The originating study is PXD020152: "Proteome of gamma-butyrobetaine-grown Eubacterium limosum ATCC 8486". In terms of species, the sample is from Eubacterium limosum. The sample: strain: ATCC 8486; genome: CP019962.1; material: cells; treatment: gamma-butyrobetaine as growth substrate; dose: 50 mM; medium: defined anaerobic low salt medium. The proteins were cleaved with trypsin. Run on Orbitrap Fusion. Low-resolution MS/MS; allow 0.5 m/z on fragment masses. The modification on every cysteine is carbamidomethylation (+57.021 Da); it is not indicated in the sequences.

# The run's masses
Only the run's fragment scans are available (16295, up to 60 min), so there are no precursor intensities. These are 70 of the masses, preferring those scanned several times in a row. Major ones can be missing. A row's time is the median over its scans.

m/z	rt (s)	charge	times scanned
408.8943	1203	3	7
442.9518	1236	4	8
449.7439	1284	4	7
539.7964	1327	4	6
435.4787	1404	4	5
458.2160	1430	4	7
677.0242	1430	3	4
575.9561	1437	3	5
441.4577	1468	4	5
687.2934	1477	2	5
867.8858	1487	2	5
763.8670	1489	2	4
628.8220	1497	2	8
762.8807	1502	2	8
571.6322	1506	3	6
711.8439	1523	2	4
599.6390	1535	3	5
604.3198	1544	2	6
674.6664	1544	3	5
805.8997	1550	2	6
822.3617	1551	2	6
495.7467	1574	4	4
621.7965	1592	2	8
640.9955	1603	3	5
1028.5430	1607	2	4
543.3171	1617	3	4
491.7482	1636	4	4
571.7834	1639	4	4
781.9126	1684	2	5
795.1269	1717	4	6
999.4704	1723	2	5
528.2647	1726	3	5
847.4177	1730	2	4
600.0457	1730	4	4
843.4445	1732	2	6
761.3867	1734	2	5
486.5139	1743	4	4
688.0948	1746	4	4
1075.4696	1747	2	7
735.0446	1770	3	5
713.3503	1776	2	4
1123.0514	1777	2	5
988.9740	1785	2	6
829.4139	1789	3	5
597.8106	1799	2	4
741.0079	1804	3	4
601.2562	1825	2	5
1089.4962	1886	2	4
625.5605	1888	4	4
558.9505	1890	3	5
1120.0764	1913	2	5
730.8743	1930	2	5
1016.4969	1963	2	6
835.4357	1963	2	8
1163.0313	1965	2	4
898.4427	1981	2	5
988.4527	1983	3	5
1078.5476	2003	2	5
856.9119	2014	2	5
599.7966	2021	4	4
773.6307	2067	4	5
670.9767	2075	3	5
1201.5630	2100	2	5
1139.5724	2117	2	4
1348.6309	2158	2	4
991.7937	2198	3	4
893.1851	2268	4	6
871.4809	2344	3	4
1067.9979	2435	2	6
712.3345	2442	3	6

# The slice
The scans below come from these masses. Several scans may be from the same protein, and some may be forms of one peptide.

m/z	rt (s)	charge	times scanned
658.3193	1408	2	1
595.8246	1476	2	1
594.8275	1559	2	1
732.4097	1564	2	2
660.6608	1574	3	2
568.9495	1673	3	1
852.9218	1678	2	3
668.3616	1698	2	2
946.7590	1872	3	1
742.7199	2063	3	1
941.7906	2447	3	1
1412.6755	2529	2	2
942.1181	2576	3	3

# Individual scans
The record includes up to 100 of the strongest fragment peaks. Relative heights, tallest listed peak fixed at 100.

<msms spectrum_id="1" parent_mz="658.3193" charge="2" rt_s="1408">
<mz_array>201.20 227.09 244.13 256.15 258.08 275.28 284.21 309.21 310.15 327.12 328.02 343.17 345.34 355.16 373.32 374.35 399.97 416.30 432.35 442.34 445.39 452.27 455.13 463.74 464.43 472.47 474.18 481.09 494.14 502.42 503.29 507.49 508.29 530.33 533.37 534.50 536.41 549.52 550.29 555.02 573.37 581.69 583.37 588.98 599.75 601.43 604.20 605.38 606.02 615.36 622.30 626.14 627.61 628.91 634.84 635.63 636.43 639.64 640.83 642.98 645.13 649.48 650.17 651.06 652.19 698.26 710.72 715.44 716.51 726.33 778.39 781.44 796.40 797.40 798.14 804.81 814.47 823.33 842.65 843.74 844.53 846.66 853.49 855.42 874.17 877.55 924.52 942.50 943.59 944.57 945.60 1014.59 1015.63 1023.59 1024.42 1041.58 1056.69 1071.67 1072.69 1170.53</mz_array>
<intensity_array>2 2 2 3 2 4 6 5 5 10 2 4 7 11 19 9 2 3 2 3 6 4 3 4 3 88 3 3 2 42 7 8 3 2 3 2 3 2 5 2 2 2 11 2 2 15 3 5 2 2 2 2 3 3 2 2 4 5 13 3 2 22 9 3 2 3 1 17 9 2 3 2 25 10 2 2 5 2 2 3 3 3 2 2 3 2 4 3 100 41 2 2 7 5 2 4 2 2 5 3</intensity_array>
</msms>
Interpreted peaks:
| m/z | ion |
|---|---|
| 275.28 | y_2 |
| 284.21 | b_3-H2O |
| 345.34 | a_4 |
| 355.16 | b_4-H2O |
| 373.32 | b_4 |
| 374.35 | y_3 |
| 442.34 | a_5 |
| 445.39 | y_4 |
| 452.27 | b_5-H2O |
| 472.47 | y_9++ |
| 502.42 | y_5 |
| 503.29 | y_5 isotope |
| 536.41 | y_11++ |
| 583.37 | b_6-H2O |
| 601.43 | y_6 |
| 649.48 | prec-H2O++ |
| 650.17 | prec-NH3++ |
| 698.26 | b_7-NH3 |
| 715.44 | y_7 or b_7 |
| 796.40 | b_8-H2O |
| 814.47 | b_8 |
| 846.66 | y_8 |
| 924.52 | b_10-H2O |
| 942.50 | b_10 |
| 943.59 | y_9 |
| 944.57 | y_9 isotope |
| 1023.59 | b_11-H2O |
| 1024.42 | b_11-H2O isotope |
| 1041.58 | b_11 |
| 1071.67 | y_11 |
Match: EN(deam)GAPMNVGAVQK
Assignment confidence: 0.85
Source protein: Transcriptional regulator (B2M23_17140, A0AAC9W4H9)

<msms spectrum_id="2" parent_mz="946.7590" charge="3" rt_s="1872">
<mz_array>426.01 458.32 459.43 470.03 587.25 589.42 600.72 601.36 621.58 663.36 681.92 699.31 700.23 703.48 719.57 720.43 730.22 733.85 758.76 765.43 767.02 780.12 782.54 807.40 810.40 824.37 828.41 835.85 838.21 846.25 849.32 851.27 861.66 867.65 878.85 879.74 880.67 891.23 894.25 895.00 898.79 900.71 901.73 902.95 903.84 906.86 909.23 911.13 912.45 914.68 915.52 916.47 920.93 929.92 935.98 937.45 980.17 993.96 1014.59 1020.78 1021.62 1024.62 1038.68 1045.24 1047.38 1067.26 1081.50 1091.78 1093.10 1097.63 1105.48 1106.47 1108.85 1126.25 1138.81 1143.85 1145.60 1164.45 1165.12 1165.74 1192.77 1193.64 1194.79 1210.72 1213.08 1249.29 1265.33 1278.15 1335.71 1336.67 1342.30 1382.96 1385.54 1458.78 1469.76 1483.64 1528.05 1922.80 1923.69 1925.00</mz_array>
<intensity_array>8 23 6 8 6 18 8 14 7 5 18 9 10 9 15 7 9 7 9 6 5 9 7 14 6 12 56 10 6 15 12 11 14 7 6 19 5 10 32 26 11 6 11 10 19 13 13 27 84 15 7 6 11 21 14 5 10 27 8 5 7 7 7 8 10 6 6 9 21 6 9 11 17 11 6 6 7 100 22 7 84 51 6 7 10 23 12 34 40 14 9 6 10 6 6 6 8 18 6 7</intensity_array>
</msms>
Interpreted peaks: no assignments
Match: unassigned

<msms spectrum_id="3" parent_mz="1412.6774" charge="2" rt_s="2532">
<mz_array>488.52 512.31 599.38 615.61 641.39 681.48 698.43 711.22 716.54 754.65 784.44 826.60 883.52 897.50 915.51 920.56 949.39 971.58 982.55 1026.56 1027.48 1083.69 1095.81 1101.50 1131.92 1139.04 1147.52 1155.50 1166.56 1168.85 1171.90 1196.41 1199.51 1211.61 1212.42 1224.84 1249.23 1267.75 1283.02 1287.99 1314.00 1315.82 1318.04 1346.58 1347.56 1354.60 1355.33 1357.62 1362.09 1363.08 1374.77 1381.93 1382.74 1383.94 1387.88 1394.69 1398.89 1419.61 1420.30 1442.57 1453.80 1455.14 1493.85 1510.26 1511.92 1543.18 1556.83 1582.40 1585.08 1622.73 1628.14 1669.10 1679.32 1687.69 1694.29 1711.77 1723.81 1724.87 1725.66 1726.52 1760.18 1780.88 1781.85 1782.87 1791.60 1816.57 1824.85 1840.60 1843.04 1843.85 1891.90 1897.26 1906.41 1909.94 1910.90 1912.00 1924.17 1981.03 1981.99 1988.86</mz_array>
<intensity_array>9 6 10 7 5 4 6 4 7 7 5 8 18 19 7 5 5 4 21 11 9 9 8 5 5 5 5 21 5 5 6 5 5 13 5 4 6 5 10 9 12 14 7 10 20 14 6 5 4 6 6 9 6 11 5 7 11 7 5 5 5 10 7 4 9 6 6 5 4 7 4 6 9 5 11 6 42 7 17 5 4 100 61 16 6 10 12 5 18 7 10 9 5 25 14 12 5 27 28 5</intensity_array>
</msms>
Interpreted peaks:
| m/z | ion |
|---|---|
| 512.31 | y_4 |
| 599.38 | b_6-H2O |
| 641.39 | y_5 |
| 698.43 | b_7-H2O |
| 883.52 | y_7 |
| 897.50 | b_9-H2O |
| 915.51 | b_9 |
| 982.55 | y_8 |
| 1026.56 | b_10-H2O |
| 1095.81 | y_20-H2O++ or y_9 |
| 1101.50 | b_11 |
| 1166.56 | y_10 |
| 1211.61 | y_22++ |
| 1267.75 | y_11 |
| 1355.33 | y_25++ |
| 1382.74 | y_12 |
| 1442.57 | b_14 |
| 1493.85 | y_13-H2O |
| 1511.92 | y_13 |
| 1711.77 | b_17-H2O |
| 1723.81 | y_15 |
| 1724.87 | y_15 isotope |
| 1780.88 | y_16 |
| 1781.85 | y_16 isotope |
| 1824.85 | b_18-H2O |
| 1891.90 | y_17-H2O |
| 1909.94 | y_17 |
| 1910.90 | y_17 isotope |
| 1981.03 | y_18 |
| 1981.99 | y_18 isotope |
Match: N(deam)GETITVQAEGPDEDTAIVELEAFFK
Assignment confidence: 0.98
Source protein: HPr family phosphocarrier protein (B2M23_13050, A0AAC9W3T3)

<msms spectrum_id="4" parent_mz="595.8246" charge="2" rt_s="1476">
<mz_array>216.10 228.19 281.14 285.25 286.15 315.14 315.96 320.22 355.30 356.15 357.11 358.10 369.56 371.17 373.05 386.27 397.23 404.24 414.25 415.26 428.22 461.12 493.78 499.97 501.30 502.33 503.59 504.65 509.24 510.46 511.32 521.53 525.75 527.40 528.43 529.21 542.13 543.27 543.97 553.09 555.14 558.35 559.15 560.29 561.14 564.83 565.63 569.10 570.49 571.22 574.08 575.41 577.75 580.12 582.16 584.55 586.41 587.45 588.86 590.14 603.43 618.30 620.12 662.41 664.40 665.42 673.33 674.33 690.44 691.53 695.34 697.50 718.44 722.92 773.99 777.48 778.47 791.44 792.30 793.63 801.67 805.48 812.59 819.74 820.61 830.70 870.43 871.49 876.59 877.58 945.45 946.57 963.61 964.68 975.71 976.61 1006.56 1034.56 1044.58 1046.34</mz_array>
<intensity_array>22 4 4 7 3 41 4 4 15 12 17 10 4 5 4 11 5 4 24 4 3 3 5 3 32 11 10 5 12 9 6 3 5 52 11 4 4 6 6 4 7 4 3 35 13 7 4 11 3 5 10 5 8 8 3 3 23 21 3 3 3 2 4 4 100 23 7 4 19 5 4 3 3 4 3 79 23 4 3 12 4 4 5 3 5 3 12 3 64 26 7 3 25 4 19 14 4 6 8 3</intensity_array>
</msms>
Interpreted peaks:
| m/z | ion |
|---|---|
| 216.10 | b_2 |
| 315.14 | b_3 |
| 386.27 | a_4 or y_3-H2O |
| 397.23 | b_4-NH3 |
| 404.24 | y_3 |
| 414.25 | b_4 |
| 415.26 | b_4 isotope |
| 501.30 | y_4 |
| 502.33 | y_4 isotope |
| 527.40 | b_5 |
| 528.43 | b_5 isotope |
| 664.40 | y_5 |
| 665.42 | y_5 isotope |
| 690.44 | b_6 |
| 691.53 | b_6 isotope |
| 777.48 | y_6 |
| 778.47 | y_6 isotope |
| 876.59 | y_7 |
| 877.58 | y_7 isotope |
| 975.71 | y_8 |
| 976.61 | y_8 isotope |
| 1044.58 | b_9 |
Match: TNVVIYPQEK
Assignment confidence: 0.99
Source protein: tetrahydrofolate synthase (B2M23_00240, A0AAC9QQY6)

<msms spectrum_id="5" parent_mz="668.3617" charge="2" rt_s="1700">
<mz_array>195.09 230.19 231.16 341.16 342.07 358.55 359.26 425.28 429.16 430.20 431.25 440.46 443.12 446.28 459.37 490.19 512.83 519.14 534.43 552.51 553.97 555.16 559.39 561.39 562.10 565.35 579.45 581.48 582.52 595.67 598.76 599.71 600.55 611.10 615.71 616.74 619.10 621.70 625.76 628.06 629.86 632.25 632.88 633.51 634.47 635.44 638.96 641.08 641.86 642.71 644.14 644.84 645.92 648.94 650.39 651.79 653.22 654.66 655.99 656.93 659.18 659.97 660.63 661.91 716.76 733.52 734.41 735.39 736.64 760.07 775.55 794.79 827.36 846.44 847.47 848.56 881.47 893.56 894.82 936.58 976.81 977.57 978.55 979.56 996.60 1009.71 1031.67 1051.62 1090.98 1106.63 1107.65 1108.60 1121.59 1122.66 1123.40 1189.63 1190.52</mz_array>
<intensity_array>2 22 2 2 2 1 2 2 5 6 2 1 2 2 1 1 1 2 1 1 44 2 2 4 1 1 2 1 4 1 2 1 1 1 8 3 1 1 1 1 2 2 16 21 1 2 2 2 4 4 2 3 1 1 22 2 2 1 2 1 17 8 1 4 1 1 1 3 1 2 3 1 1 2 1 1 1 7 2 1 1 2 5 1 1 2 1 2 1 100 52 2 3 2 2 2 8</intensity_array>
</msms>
Interpreted peaks:
| m/z | ion |
|---|---|
| 230.19 | b_2 |
| 359.26 | y_3 |
| 446.28 | y_4 |
| 553.97 | y_10++ |
| 561.39 | b_5 |
| 659.18 | prec-H2O++ |
| 775.55 | y_7 |
| 846.44 | y_8 |
| 847.47 | y_8 isotope |
| 1106.63 | y_10 |
| 1107.65 | y_10 isotope |
| 1189.63 | b_11 |
Match: TQPYASEISLVK
Assignment confidence: 0.99
Source protein: HPr family phosphocarrier protein (B2M23_13050, A0AAC9W3T3)

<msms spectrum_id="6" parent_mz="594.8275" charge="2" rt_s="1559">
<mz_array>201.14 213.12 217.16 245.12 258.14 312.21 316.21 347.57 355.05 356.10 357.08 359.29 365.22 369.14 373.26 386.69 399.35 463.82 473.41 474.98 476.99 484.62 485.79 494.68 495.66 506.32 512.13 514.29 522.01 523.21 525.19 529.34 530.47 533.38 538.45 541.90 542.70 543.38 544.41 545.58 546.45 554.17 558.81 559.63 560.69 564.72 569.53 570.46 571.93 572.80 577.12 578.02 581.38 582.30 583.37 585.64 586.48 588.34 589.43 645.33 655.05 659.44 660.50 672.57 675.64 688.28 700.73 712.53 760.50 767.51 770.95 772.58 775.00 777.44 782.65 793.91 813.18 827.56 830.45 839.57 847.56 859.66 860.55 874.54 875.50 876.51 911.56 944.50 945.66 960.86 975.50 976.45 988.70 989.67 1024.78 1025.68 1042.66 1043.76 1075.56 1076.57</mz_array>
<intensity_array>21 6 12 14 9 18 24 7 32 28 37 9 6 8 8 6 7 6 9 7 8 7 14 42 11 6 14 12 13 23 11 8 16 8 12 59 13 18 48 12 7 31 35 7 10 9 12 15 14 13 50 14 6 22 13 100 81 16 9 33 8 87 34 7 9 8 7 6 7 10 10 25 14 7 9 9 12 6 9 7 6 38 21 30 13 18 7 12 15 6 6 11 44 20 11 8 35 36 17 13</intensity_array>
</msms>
Interpreted peaks:
| m/z | ion |
|---|---|
| 201.14 | b_2 |
| 312.21 | b_3-H2O |
| 359.29 | y_3 |
| 399.35 | b_4-H2O |
| 530.47 | b_5 |
| 538.45 | y_10++ |
| 544.41 | y_5 |
| 545.58 | y_5 isotope |
| 585.64 | prec-H2O++ |
| 645.33 | b_6 |
| 659.44 | y_6 |
| 660.50 | y_6 isotope |
| 772.58 | y_7 |
| 830.45 | b_8 |
| 859.66 | y_8 |
| 860.55 | y_8 isotope |
| 911.56 | b_9-H2O |
| 988.70 | y_9 |
| 989.67 | y_9 isotope |
| 1042.66 | b_10 |
| 1075.56 | y_10 |
| 1076.57 | y_10 isotope |
Match: ISESLDGQVLK
Assignment confidence: 0.99
Source protein: tetrahydrofolate synthase (B2M23_00240, A0AAC9QQY6)

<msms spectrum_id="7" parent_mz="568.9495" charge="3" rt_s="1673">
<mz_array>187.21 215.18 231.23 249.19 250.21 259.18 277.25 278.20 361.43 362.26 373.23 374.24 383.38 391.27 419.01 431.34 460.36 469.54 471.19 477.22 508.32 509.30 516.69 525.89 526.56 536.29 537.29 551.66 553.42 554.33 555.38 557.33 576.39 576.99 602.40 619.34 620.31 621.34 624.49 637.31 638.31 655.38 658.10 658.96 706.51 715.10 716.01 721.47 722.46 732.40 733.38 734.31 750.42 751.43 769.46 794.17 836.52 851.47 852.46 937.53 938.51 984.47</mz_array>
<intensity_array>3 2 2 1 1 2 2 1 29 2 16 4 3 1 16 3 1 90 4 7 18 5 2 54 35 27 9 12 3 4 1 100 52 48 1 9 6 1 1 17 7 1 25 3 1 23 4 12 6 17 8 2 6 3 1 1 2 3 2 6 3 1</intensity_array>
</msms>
Interpreted peaks:
| m/z | ion |
|---|---|
| 259.18 | b_2-H2O |
| 361.43 | y_7++ |
| 373.23 | b_3-H2O |
| 374.24 | b_3-H2O isotope |
| 383.38 | y_3 |
| 419.01 | y_8++ |
| 469.54 | y_9++ |
| 525.89 | y_10++ |
| 536.29 | b_4-H2O or y_5-NH3 |
| 553.42 | y_5 |
| 554.33 | b_4 |
| 555.38 | b_4 isotope |
| 576.39 | y_11++ |
| 576.99 | b_10++ |
| 637.31 | b_5-H2O |
| 658.10 | y_12++ |
| 715.10 | y_13++ |
| 721.47 | y_7 |
| 722.46 | y_7 isotope |
| 750.42 | b_6-H2O |
| 751.43 | b_6-H2O isotope |
| 851.47 | b_7-H2O |
| 852.46 | b_7-H2O isotope |
| 937.53 | y_9 |
| 938.51 | y_9 isotope |
| 984.47 | b_8 |
Match: EFNYTITDPAGIHAR
Assignment confidence: 0.99
Source protein: HPr family phosphocarrier protein (B2M23_13050, A0AAC9W3T3)

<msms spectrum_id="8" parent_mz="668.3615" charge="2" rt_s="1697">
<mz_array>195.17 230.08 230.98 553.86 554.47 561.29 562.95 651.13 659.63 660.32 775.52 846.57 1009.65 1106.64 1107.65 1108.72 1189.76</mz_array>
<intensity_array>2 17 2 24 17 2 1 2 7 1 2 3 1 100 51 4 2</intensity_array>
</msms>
Same precursor as scan 5 and at about the same time. Recurring here: that scan's b_2, b_5, b_11, y_7, y_8, y_10 and y_10++.
Interpreted peaks:
| m/z | ion |
|---|---|
| 230.08 | b_2 |
| 553.86 | y_10++ |
| 561.29 | b_5 |
| 659.63 | prec-H2O++ |
| 775.52 | y_7 |
| 846.57 | y_8 |
| 1009.65 | y_9 |
| 1106.64 | y_10 |
| 1107.65 | y_10 isotope |
| 1189.76 | b_11 |
Match: TQPYASEISLVK
Assignment confidence: 0.90
Source protein: HPr family phosphocarrier protein (B2M23_13050, A0AAC9W3T3)

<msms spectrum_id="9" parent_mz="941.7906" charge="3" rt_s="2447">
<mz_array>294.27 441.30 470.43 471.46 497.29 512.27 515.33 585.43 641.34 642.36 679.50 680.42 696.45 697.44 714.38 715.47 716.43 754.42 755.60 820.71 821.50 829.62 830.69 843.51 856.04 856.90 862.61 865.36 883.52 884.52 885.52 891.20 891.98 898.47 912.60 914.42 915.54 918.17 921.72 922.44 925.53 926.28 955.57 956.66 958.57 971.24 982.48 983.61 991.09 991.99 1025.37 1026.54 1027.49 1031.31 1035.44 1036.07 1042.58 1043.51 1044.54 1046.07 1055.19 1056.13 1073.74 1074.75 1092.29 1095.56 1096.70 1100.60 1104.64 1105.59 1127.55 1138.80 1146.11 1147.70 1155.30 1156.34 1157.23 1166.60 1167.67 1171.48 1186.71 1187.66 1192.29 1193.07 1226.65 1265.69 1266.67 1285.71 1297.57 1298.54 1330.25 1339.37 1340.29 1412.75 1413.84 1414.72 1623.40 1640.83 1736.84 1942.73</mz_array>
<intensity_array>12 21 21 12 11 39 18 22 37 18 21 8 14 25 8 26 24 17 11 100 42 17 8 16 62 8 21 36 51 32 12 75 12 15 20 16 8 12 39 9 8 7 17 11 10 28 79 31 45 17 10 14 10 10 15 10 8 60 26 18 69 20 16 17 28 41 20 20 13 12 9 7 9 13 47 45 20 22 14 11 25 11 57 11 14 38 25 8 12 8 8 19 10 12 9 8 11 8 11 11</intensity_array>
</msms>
Relative to scan 3, the neutral mass is about 0.99 Da lighter. Recurring here: that scan's y_4, y_5, y_7, y_8 and y_10.
Interpreted peaks:
| m/z | ion |
|---|---|
| 294.27 | y_2 |
| 441.30 | y_3 |
| 497.29 | b_5-H2O |
| 512.27 | y_4 |
| 515.33 | b_5 |
| 641.34 | y_5 |
| 642.36 | y_5 isotope |
| 697.44 | b_7-H2O |
| 715.47 | b_7 |
| 754.42 | y_6 |
| 755.60 | y_6 isotope |
| 820.71 | b_16-H2O++ |
| 829.62 | b_16++ |
| 843.51 | b_8 |
| 856.04 | b_17-H2O++ |
| 862.61 | y_15++ |
| 865.36 | b_17++ |
| 883.52 | y_7 |
| 884.52 | y_7 isotope |
| 891.20 | y_16++ |
| 912.60 | b_18-H2O++ |
| 914.42 | b_9 |
| 915.54 | b_9 isotope |
| 921.72 | b_18++ |
| 955.57 | y_17++ |
| 971.24 | b_19++ |
| 982.48 | y_8 |
| 983.61 | y_8 isotope |
| 991.09 | y_18++ |
| 1026.54 | b_10-NH3 or b_20-H2O++ |
| 1035.44 | b_20++ |
| 1043.51 | b_10 |
| 1044.54 | b_10 isotope |
| 1055.19 | y_19++ |
| 1092.29 | b_21++ |
| 1095.56 | y_9 |
| 1096.70 | y_9 isotope |
| 1100.60 | b_11 |
| 1104.64 | y_20++ |
| 1147.70 | b_22-H2O++ |
| 1155.30 | y_21++ |
| 1166.60 | y_10 |
| 1167.67 | y_10 isotope |
| 1192.29 | b_23++ |
| 1265.69 | b_24++ |
| 1330.25 | b_25-H2O++ |
| 1339.37 | b_25++ |
Match: NGETITVQAEGPDEDTAIVELEAFFK
Assignment confidence: 0.99
Source protein: HPr family phosphocarrier protein (B2M23_13050, A0AAC9W3T3)

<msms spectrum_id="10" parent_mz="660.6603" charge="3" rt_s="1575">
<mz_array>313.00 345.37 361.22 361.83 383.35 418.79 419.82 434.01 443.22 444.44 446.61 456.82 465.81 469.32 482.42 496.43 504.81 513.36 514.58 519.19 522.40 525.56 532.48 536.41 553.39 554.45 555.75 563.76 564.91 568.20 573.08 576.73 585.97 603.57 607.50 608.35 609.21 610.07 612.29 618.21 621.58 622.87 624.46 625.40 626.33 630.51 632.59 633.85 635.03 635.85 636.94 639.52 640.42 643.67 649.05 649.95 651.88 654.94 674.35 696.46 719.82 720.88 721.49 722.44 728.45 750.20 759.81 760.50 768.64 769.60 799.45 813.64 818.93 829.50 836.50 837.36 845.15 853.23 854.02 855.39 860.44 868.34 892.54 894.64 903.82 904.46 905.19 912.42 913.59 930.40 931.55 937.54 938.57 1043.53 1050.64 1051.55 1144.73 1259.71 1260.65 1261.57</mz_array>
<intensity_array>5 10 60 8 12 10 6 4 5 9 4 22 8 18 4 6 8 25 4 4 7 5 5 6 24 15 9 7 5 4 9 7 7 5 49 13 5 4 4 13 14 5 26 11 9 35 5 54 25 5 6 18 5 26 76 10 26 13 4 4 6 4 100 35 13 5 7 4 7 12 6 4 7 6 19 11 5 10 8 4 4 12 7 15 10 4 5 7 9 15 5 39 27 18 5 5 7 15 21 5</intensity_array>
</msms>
Against scan 7, this peptide measures about 275.13 Da heavier. The peaks in common include scan 7's y_3, y_5, y_7, y_7++, y_8++, y_9 and y_9++. Moved by the same mass: scan 7's b_4 to 829.50 (b_6 here), b_8 to 1259.71 (b_10 here).
Interpreted peaks:
| m/z | ion |
|---|---|
| 361.22 | y_7++ |
| 383.35 | y_3 |
| 418.79 | y_8++ |
| 465.81 | b_7++ |
| 469.32 | y_9++ |
| 496.43 | y_4 |
| 513.36 | b_8-H2O++ |
| 522.40 | b_8++ |
| 553.39 | y_5 |
| 573.08 | b_9++ |
| 621.58 | b_10-H2O++ |
| 624.46 | y_6 |
| 625.40 | y_6 isotope |
| 630.51 | b_10++ |
| 649.05 | y_12-H2O++ |
| 654.94 | prec-H2O+++ |
| 721.49 | y_7 |
| 722.44 | y_7 isotope |
| 799.45 | b_14++ |
| 829.50 | b_6 |
| 836.50 | y_8 |
| 837.36 | y_8 isotope |
| 853.23 | y_15++ |
| 894.64 | b_16-H2O++ |
| 903.82 | b_16++ |
| 912.42 | b_7-H2O |
| 930.40 | b_7 |
| 931.55 | b_7 isotope |
| 937.54 | y_9 |
| 938.57 | y_9 isotope |
| 1043.53 | b_8 |
| 1050.64 | y_10 |
| 1144.73 | b_9 |
| 1259.71 | b_10 |
Match: M(ox)KEFNYTITDPAGIHAR
Assignment confidence: 0.99
Source protein: HPr family phosphocarrier protein (B2M23_13050, A0AAC9W3T3)

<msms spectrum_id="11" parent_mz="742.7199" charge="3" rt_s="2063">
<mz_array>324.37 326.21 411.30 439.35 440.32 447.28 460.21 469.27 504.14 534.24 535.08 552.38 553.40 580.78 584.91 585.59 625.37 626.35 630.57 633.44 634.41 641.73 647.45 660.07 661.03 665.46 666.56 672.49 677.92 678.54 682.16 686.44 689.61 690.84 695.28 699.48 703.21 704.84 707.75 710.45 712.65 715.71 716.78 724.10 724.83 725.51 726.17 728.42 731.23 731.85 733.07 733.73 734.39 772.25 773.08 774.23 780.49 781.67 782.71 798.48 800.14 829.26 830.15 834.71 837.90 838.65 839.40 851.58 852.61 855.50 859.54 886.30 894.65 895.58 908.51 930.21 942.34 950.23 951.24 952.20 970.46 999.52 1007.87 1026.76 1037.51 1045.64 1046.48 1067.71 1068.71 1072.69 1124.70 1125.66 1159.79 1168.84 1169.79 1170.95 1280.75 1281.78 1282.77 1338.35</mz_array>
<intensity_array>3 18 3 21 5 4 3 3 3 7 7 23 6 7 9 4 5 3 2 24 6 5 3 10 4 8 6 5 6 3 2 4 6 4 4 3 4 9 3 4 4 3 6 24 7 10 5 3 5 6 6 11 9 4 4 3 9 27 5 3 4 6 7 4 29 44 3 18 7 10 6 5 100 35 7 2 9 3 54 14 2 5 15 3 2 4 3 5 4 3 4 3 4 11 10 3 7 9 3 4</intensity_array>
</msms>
Interpreted peaks:
| m/z | ion |
|---|---|
| 326.21 | b_3 |
| 439.35 | b_4 |
| 440.32 | b_4 isotope |
| 552.38 | b_5 |
| 553.40 | b_5 isotope |
| 647.45 | b_6-H2O |
| 660.07 | y_11++ |
| 665.46 | b_6 |
| 724.10 | y_13++ |
| 780.49 | b_7 |
| 781.67 | y_14++ |
| 798.48 | y_6 |
| 837.90 | y_15++ |
| 855.50 | y_7 |
| 894.65 | y_16++ |
| 908.51 | b_9 |
| 951.24 | y_17++ |
| 970.46 | y_8 |
| 1007.87 | y_18++ |
| 1045.64 | b_10 |
| 1046.48 | b_10 isotope |
| 1159.79 | b_11 |
Match: DPIILIDGAHNPN(deam)GIEYFVK
Assignment confidence: 0.98
Source protein: tetrahydrofolate synthase (B2M23_00240, A0AAC9QQY6)

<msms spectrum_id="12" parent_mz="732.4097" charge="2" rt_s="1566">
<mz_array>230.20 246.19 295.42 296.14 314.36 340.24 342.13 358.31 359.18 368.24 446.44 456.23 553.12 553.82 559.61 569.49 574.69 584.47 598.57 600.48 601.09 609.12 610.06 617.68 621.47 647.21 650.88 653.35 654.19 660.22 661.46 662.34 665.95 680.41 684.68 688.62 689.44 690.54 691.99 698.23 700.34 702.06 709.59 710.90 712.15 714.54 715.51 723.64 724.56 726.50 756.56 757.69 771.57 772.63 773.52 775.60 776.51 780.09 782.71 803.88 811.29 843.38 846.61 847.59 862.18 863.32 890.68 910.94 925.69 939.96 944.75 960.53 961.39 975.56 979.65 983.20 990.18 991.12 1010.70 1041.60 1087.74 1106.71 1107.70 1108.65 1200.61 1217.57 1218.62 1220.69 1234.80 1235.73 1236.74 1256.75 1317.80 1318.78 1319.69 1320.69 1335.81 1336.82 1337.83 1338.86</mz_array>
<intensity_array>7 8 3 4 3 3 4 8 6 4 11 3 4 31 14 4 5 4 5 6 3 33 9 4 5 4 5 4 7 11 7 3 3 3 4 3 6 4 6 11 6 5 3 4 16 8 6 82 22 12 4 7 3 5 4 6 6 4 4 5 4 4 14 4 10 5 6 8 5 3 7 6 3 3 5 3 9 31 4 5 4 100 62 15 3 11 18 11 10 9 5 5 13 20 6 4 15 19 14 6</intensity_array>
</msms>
Compared with scan 5, this peptide measures about 128.10 Da heavier. Recurring here: that scan's y_4, y_7, y_8, y_10 and y_10++. Moved by the same mass: scan 5's b_2 to 358.31 (b_3 here), b_5 to 689.44 (b_6 here), b_11 to 1317.80 (b_12 here).
Interpreted peaks:
| m/z | ion |
|---|---|
| 230.20 | b_2 |
| 246.19 | y_2 |
| 340.24 | b_3-H2O |
| 358.31 | b_3 |
| 446.44 | y_4 |
| 553.82 | y_10++ |
| 559.61 | y_5 |
| 600.48 | b_5-H2O |
| 609.12 | y_11-H2O++ |
| 688.62 | y_6 |
| 689.44 | b_6 |
| 723.64 | prec-H2O++ |
| 775.60 | y_7 |
| 776.51 | b_7 |
| 846.61 | y_8 |
| 847.59 | y_8 isotope |
| 1087.74 | b_10-H2O |
| 1106.71 | y_10 |
| 1107.70 | y_10 isotope |
| 1218.62 | b_11 |
| 1234.80 | y_11 |
| 1235.73 | y_11 isotope |
| 1317.80 | b_12 |
| 1318.78 | y_12-NH3 |
| 1319.69 | y_12-NH3 isotope |
| 1335.81 | y_12 |
Match: KTQPYASEISLVK
Assignment confidence: 0.99
Source protein: HPr family phosphocarrier protein (B2M23_13050, A0AAC9W3T3)

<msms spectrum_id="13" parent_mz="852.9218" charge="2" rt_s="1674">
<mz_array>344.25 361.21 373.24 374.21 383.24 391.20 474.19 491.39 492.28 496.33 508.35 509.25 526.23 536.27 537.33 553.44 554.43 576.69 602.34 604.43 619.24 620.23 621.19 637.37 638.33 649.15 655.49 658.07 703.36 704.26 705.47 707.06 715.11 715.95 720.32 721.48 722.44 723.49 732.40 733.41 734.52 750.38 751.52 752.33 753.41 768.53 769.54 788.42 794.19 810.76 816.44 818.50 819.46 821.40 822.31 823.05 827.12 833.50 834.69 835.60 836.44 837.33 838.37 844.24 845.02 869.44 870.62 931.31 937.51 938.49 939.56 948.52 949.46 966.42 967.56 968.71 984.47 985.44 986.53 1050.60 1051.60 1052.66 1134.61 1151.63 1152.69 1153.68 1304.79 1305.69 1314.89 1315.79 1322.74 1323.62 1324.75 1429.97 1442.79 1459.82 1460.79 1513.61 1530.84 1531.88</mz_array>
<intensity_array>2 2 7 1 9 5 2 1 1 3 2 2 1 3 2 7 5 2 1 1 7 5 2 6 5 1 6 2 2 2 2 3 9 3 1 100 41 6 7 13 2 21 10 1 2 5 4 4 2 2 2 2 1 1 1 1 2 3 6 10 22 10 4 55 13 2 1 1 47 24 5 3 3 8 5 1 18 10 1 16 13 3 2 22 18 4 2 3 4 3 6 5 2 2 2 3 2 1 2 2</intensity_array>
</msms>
Same neutral mass as scan 7, at another charge and at about the same time. The peaks in common include scan 7's b_8, y_3, y_5, y_7, y_7++, y_9, y_12++ and y_13++.
Interpreted peaks:
| m/z | ion |
|---|---|
| 361.21 | y_7++ |
| 373.24 | b_3-H2O |
| 383.24 | y_3 |
| 391.20 | b_3 |
| 496.33 | y_4 |
| 536.27 | b_4-H2O |
| 553.44 | y_5 |
| 637.37 | b_5-H2O |
| 658.07 | y_12++ |
| 715.11 | y_13++ |
| 721.48 | y_7 |
| 722.44 | y_7 isotope |
| 750.38 | b_6-H2O |
| 751.52 | b_6-H2O isotope |
| 768.53 | b_6 |
| 788.42 | y_14++ |
| 818.50 | y_8-H2O |
| 836.44 | y_8 |
| 837.33 | y_8 isotope |
| 844.24 | prec-H2O++ |
| 869.44 | b_7 |
| 870.62 | b_7 isotope |
| 937.51 | y_9 |
| 938.49 | y_9 isotope |
| 966.42 | b_8-H2O |
| 984.47 | b_8 |
| 985.44 | b_8 isotope |
| 1050.60 | y_10 |
| 1051.60 | y_10 isotope |
| 1151.63 | y_11 |
| 1152.69 | y_11 isotope |
| 1304.79 | b_12-H2O |
| 1305.69 | b_12-NH3 |
| 1322.74 | b_12 |
| 1323.62 | b_12 isotope |
| 1459.82 | b_13 |
| 1460.79 | b_13 isotope |
Match: EFNYTITDPAGIHAR
Assignment confidence: 0.99
Source protein: HPr family phosphocarrier protein (B2M23_13050, A0AAC9W3T3)

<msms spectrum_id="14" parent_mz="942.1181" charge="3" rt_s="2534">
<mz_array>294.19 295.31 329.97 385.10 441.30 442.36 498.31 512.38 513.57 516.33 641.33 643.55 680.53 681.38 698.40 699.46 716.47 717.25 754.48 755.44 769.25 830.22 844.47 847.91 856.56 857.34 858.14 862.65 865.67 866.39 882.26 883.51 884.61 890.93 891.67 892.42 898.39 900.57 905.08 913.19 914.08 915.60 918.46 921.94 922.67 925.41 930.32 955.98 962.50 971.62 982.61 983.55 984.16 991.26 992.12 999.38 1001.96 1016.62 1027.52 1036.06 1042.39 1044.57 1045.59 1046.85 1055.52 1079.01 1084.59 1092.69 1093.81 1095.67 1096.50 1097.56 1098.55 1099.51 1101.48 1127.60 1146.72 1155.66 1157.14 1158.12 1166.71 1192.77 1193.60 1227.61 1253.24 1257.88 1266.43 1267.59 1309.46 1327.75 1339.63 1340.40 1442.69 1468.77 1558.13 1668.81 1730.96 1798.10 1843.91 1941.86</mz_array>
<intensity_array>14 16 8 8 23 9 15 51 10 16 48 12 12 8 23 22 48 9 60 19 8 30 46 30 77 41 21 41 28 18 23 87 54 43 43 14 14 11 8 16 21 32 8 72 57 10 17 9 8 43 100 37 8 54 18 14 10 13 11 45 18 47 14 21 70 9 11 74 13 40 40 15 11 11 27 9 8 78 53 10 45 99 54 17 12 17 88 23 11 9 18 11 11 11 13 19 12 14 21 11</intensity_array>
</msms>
Same neutral mass as scan 3, at another charge and at about the same time. Shared peaks include scan 3's b_9, b_11, b_14, y_4, y_5, y_7, y_8 and y_10.
Interpreted peaks:
| m/z | ion |
|---|---|
| 294.19 | y_2 |
| 385.10 | b_4-H2O |
| 441.30 | y_3 |
| 442.36 | y_3 isotope |
| 498.31 | b_5-H2O |
| 512.38 | y_4 |
| 513.57 | y_4 isotope |
| 516.33 | b_5 |
| 641.33 | y_5 |
| 698.40 | b_7-H2O |
| 716.47 | b_7 |
| 754.48 | y_6 |
| 755.44 | y_6 isotope |
| 830.22 | b_16++ |
| 844.47 | b_8 |
| 856.56 | b_17-H2O++ |
| 862.65 | y_15++ |
| 865.67 | b_17++ |
| 883.51 | y_7 |
| 884.61 | y_7 isotope |
| 890.93 | y_16++ |
| 898.39 | b_9-NH3 |
| 913.19 | b_18-H2O++ |
| 915.60 | b_9 |
| 921.94 | b_18++ |
| 962.50 | b_19-H2O++ |
| 971.62 | b_19++ |
| 982.61 | y_8 |
| 983.55 | y_8 isotope |
| 991.26 | y_18++ |
| 1036.06 | b_20++ |
| 1044.57 | b_10 |
| 1045.59 | b_10 isotope |
| 1092.69 | b_21++ |
| 1095.67 | y_9 |
| 1101.48 | b_11 |
| 1157.14 | b_22++ |
| 1166.71 | y_10 |
| 1192.77 | b_23++ |
| 1253.24 | y_23-H2O++ |
| 1266.43 | b_24++ |
| 1339.63 | b_25++ |
| 1442.69 | b_14 |
| 1941.86 | b_19 |
Match: N(deam)GETITVQAEGPDEDTAIVELEAFFK
Assignment confidence: 0.98
Source protein: HPr family phosphocarrier protein (B2M23_13050, A0AAC9W3T3)

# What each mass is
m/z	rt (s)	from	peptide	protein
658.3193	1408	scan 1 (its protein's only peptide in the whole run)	EN(deam)GAPMNVGAVQK	Transcriptional regulator (A0AAC9W4H9) (rests on one peptide)
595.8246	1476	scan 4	TNVVIYPQEK	tetrahydrofolate synthase (A0AAC9QQY6)
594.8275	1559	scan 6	ISESLDGQVLK	tetrahydrofolate synthase (A0AAC9QQY6)
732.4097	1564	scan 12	KTQPYASEISLVK	HPr family phosphocarrier protein (A0AAC9W3T3)
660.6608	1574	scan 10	M(ox)KEFNYTITDPAGIHAR	HPr family phosphocarrier protein (A0AAC9W3T3)
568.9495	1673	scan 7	EFNYTITDPAGIHAR	HPr family phosphocarrier protein (A0AAC9W3T3)
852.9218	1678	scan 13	EFNYTITDPAGIHAR	HPr family phosphocarrier protein (A0AAC9W3T3)
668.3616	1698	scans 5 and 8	TQPYASEISLVK	HPr family phosphocarrier protein (A0AAC9W3T3)
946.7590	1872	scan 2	unknown	-
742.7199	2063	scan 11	DPIILIDGAHNPN(deam)GIEYFVK	tetrahydrofolate synthase (A0AAC9QQY6)
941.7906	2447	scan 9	NGETITVQAEGPDEDTAIVELEAFFK	HPr family phosphocarrier protein (A0AAC9W3T3)
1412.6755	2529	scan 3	N(deam)GETITVQAEGPDEDTAIVELEAFFK	HPr family phosphocarrier protein (A0AAC9W3T3)
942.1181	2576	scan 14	N(deam)GETITVQAEGPDEDTAIVELEAFFK	HPr family phosphocarrier protein (A0AAC9W3T3)

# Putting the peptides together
- Scans 3, 5, 7, 8, 9, 10, 12, 13 and 14: 5 peptides of HPr family phosphocarrier protein (B2M23_13050, A0AAC9W3T3). These scans cover residues 1-17, 25-37 and 57-82 of its 85 residues.
- Scans 4, 6 and 11: 3 peptides of tetrahydrofolate synthase (B2M23_00240, A0AAC9QQY6). These scans cover residues 193-202, 230-240 and 307-326 of its 438 residues.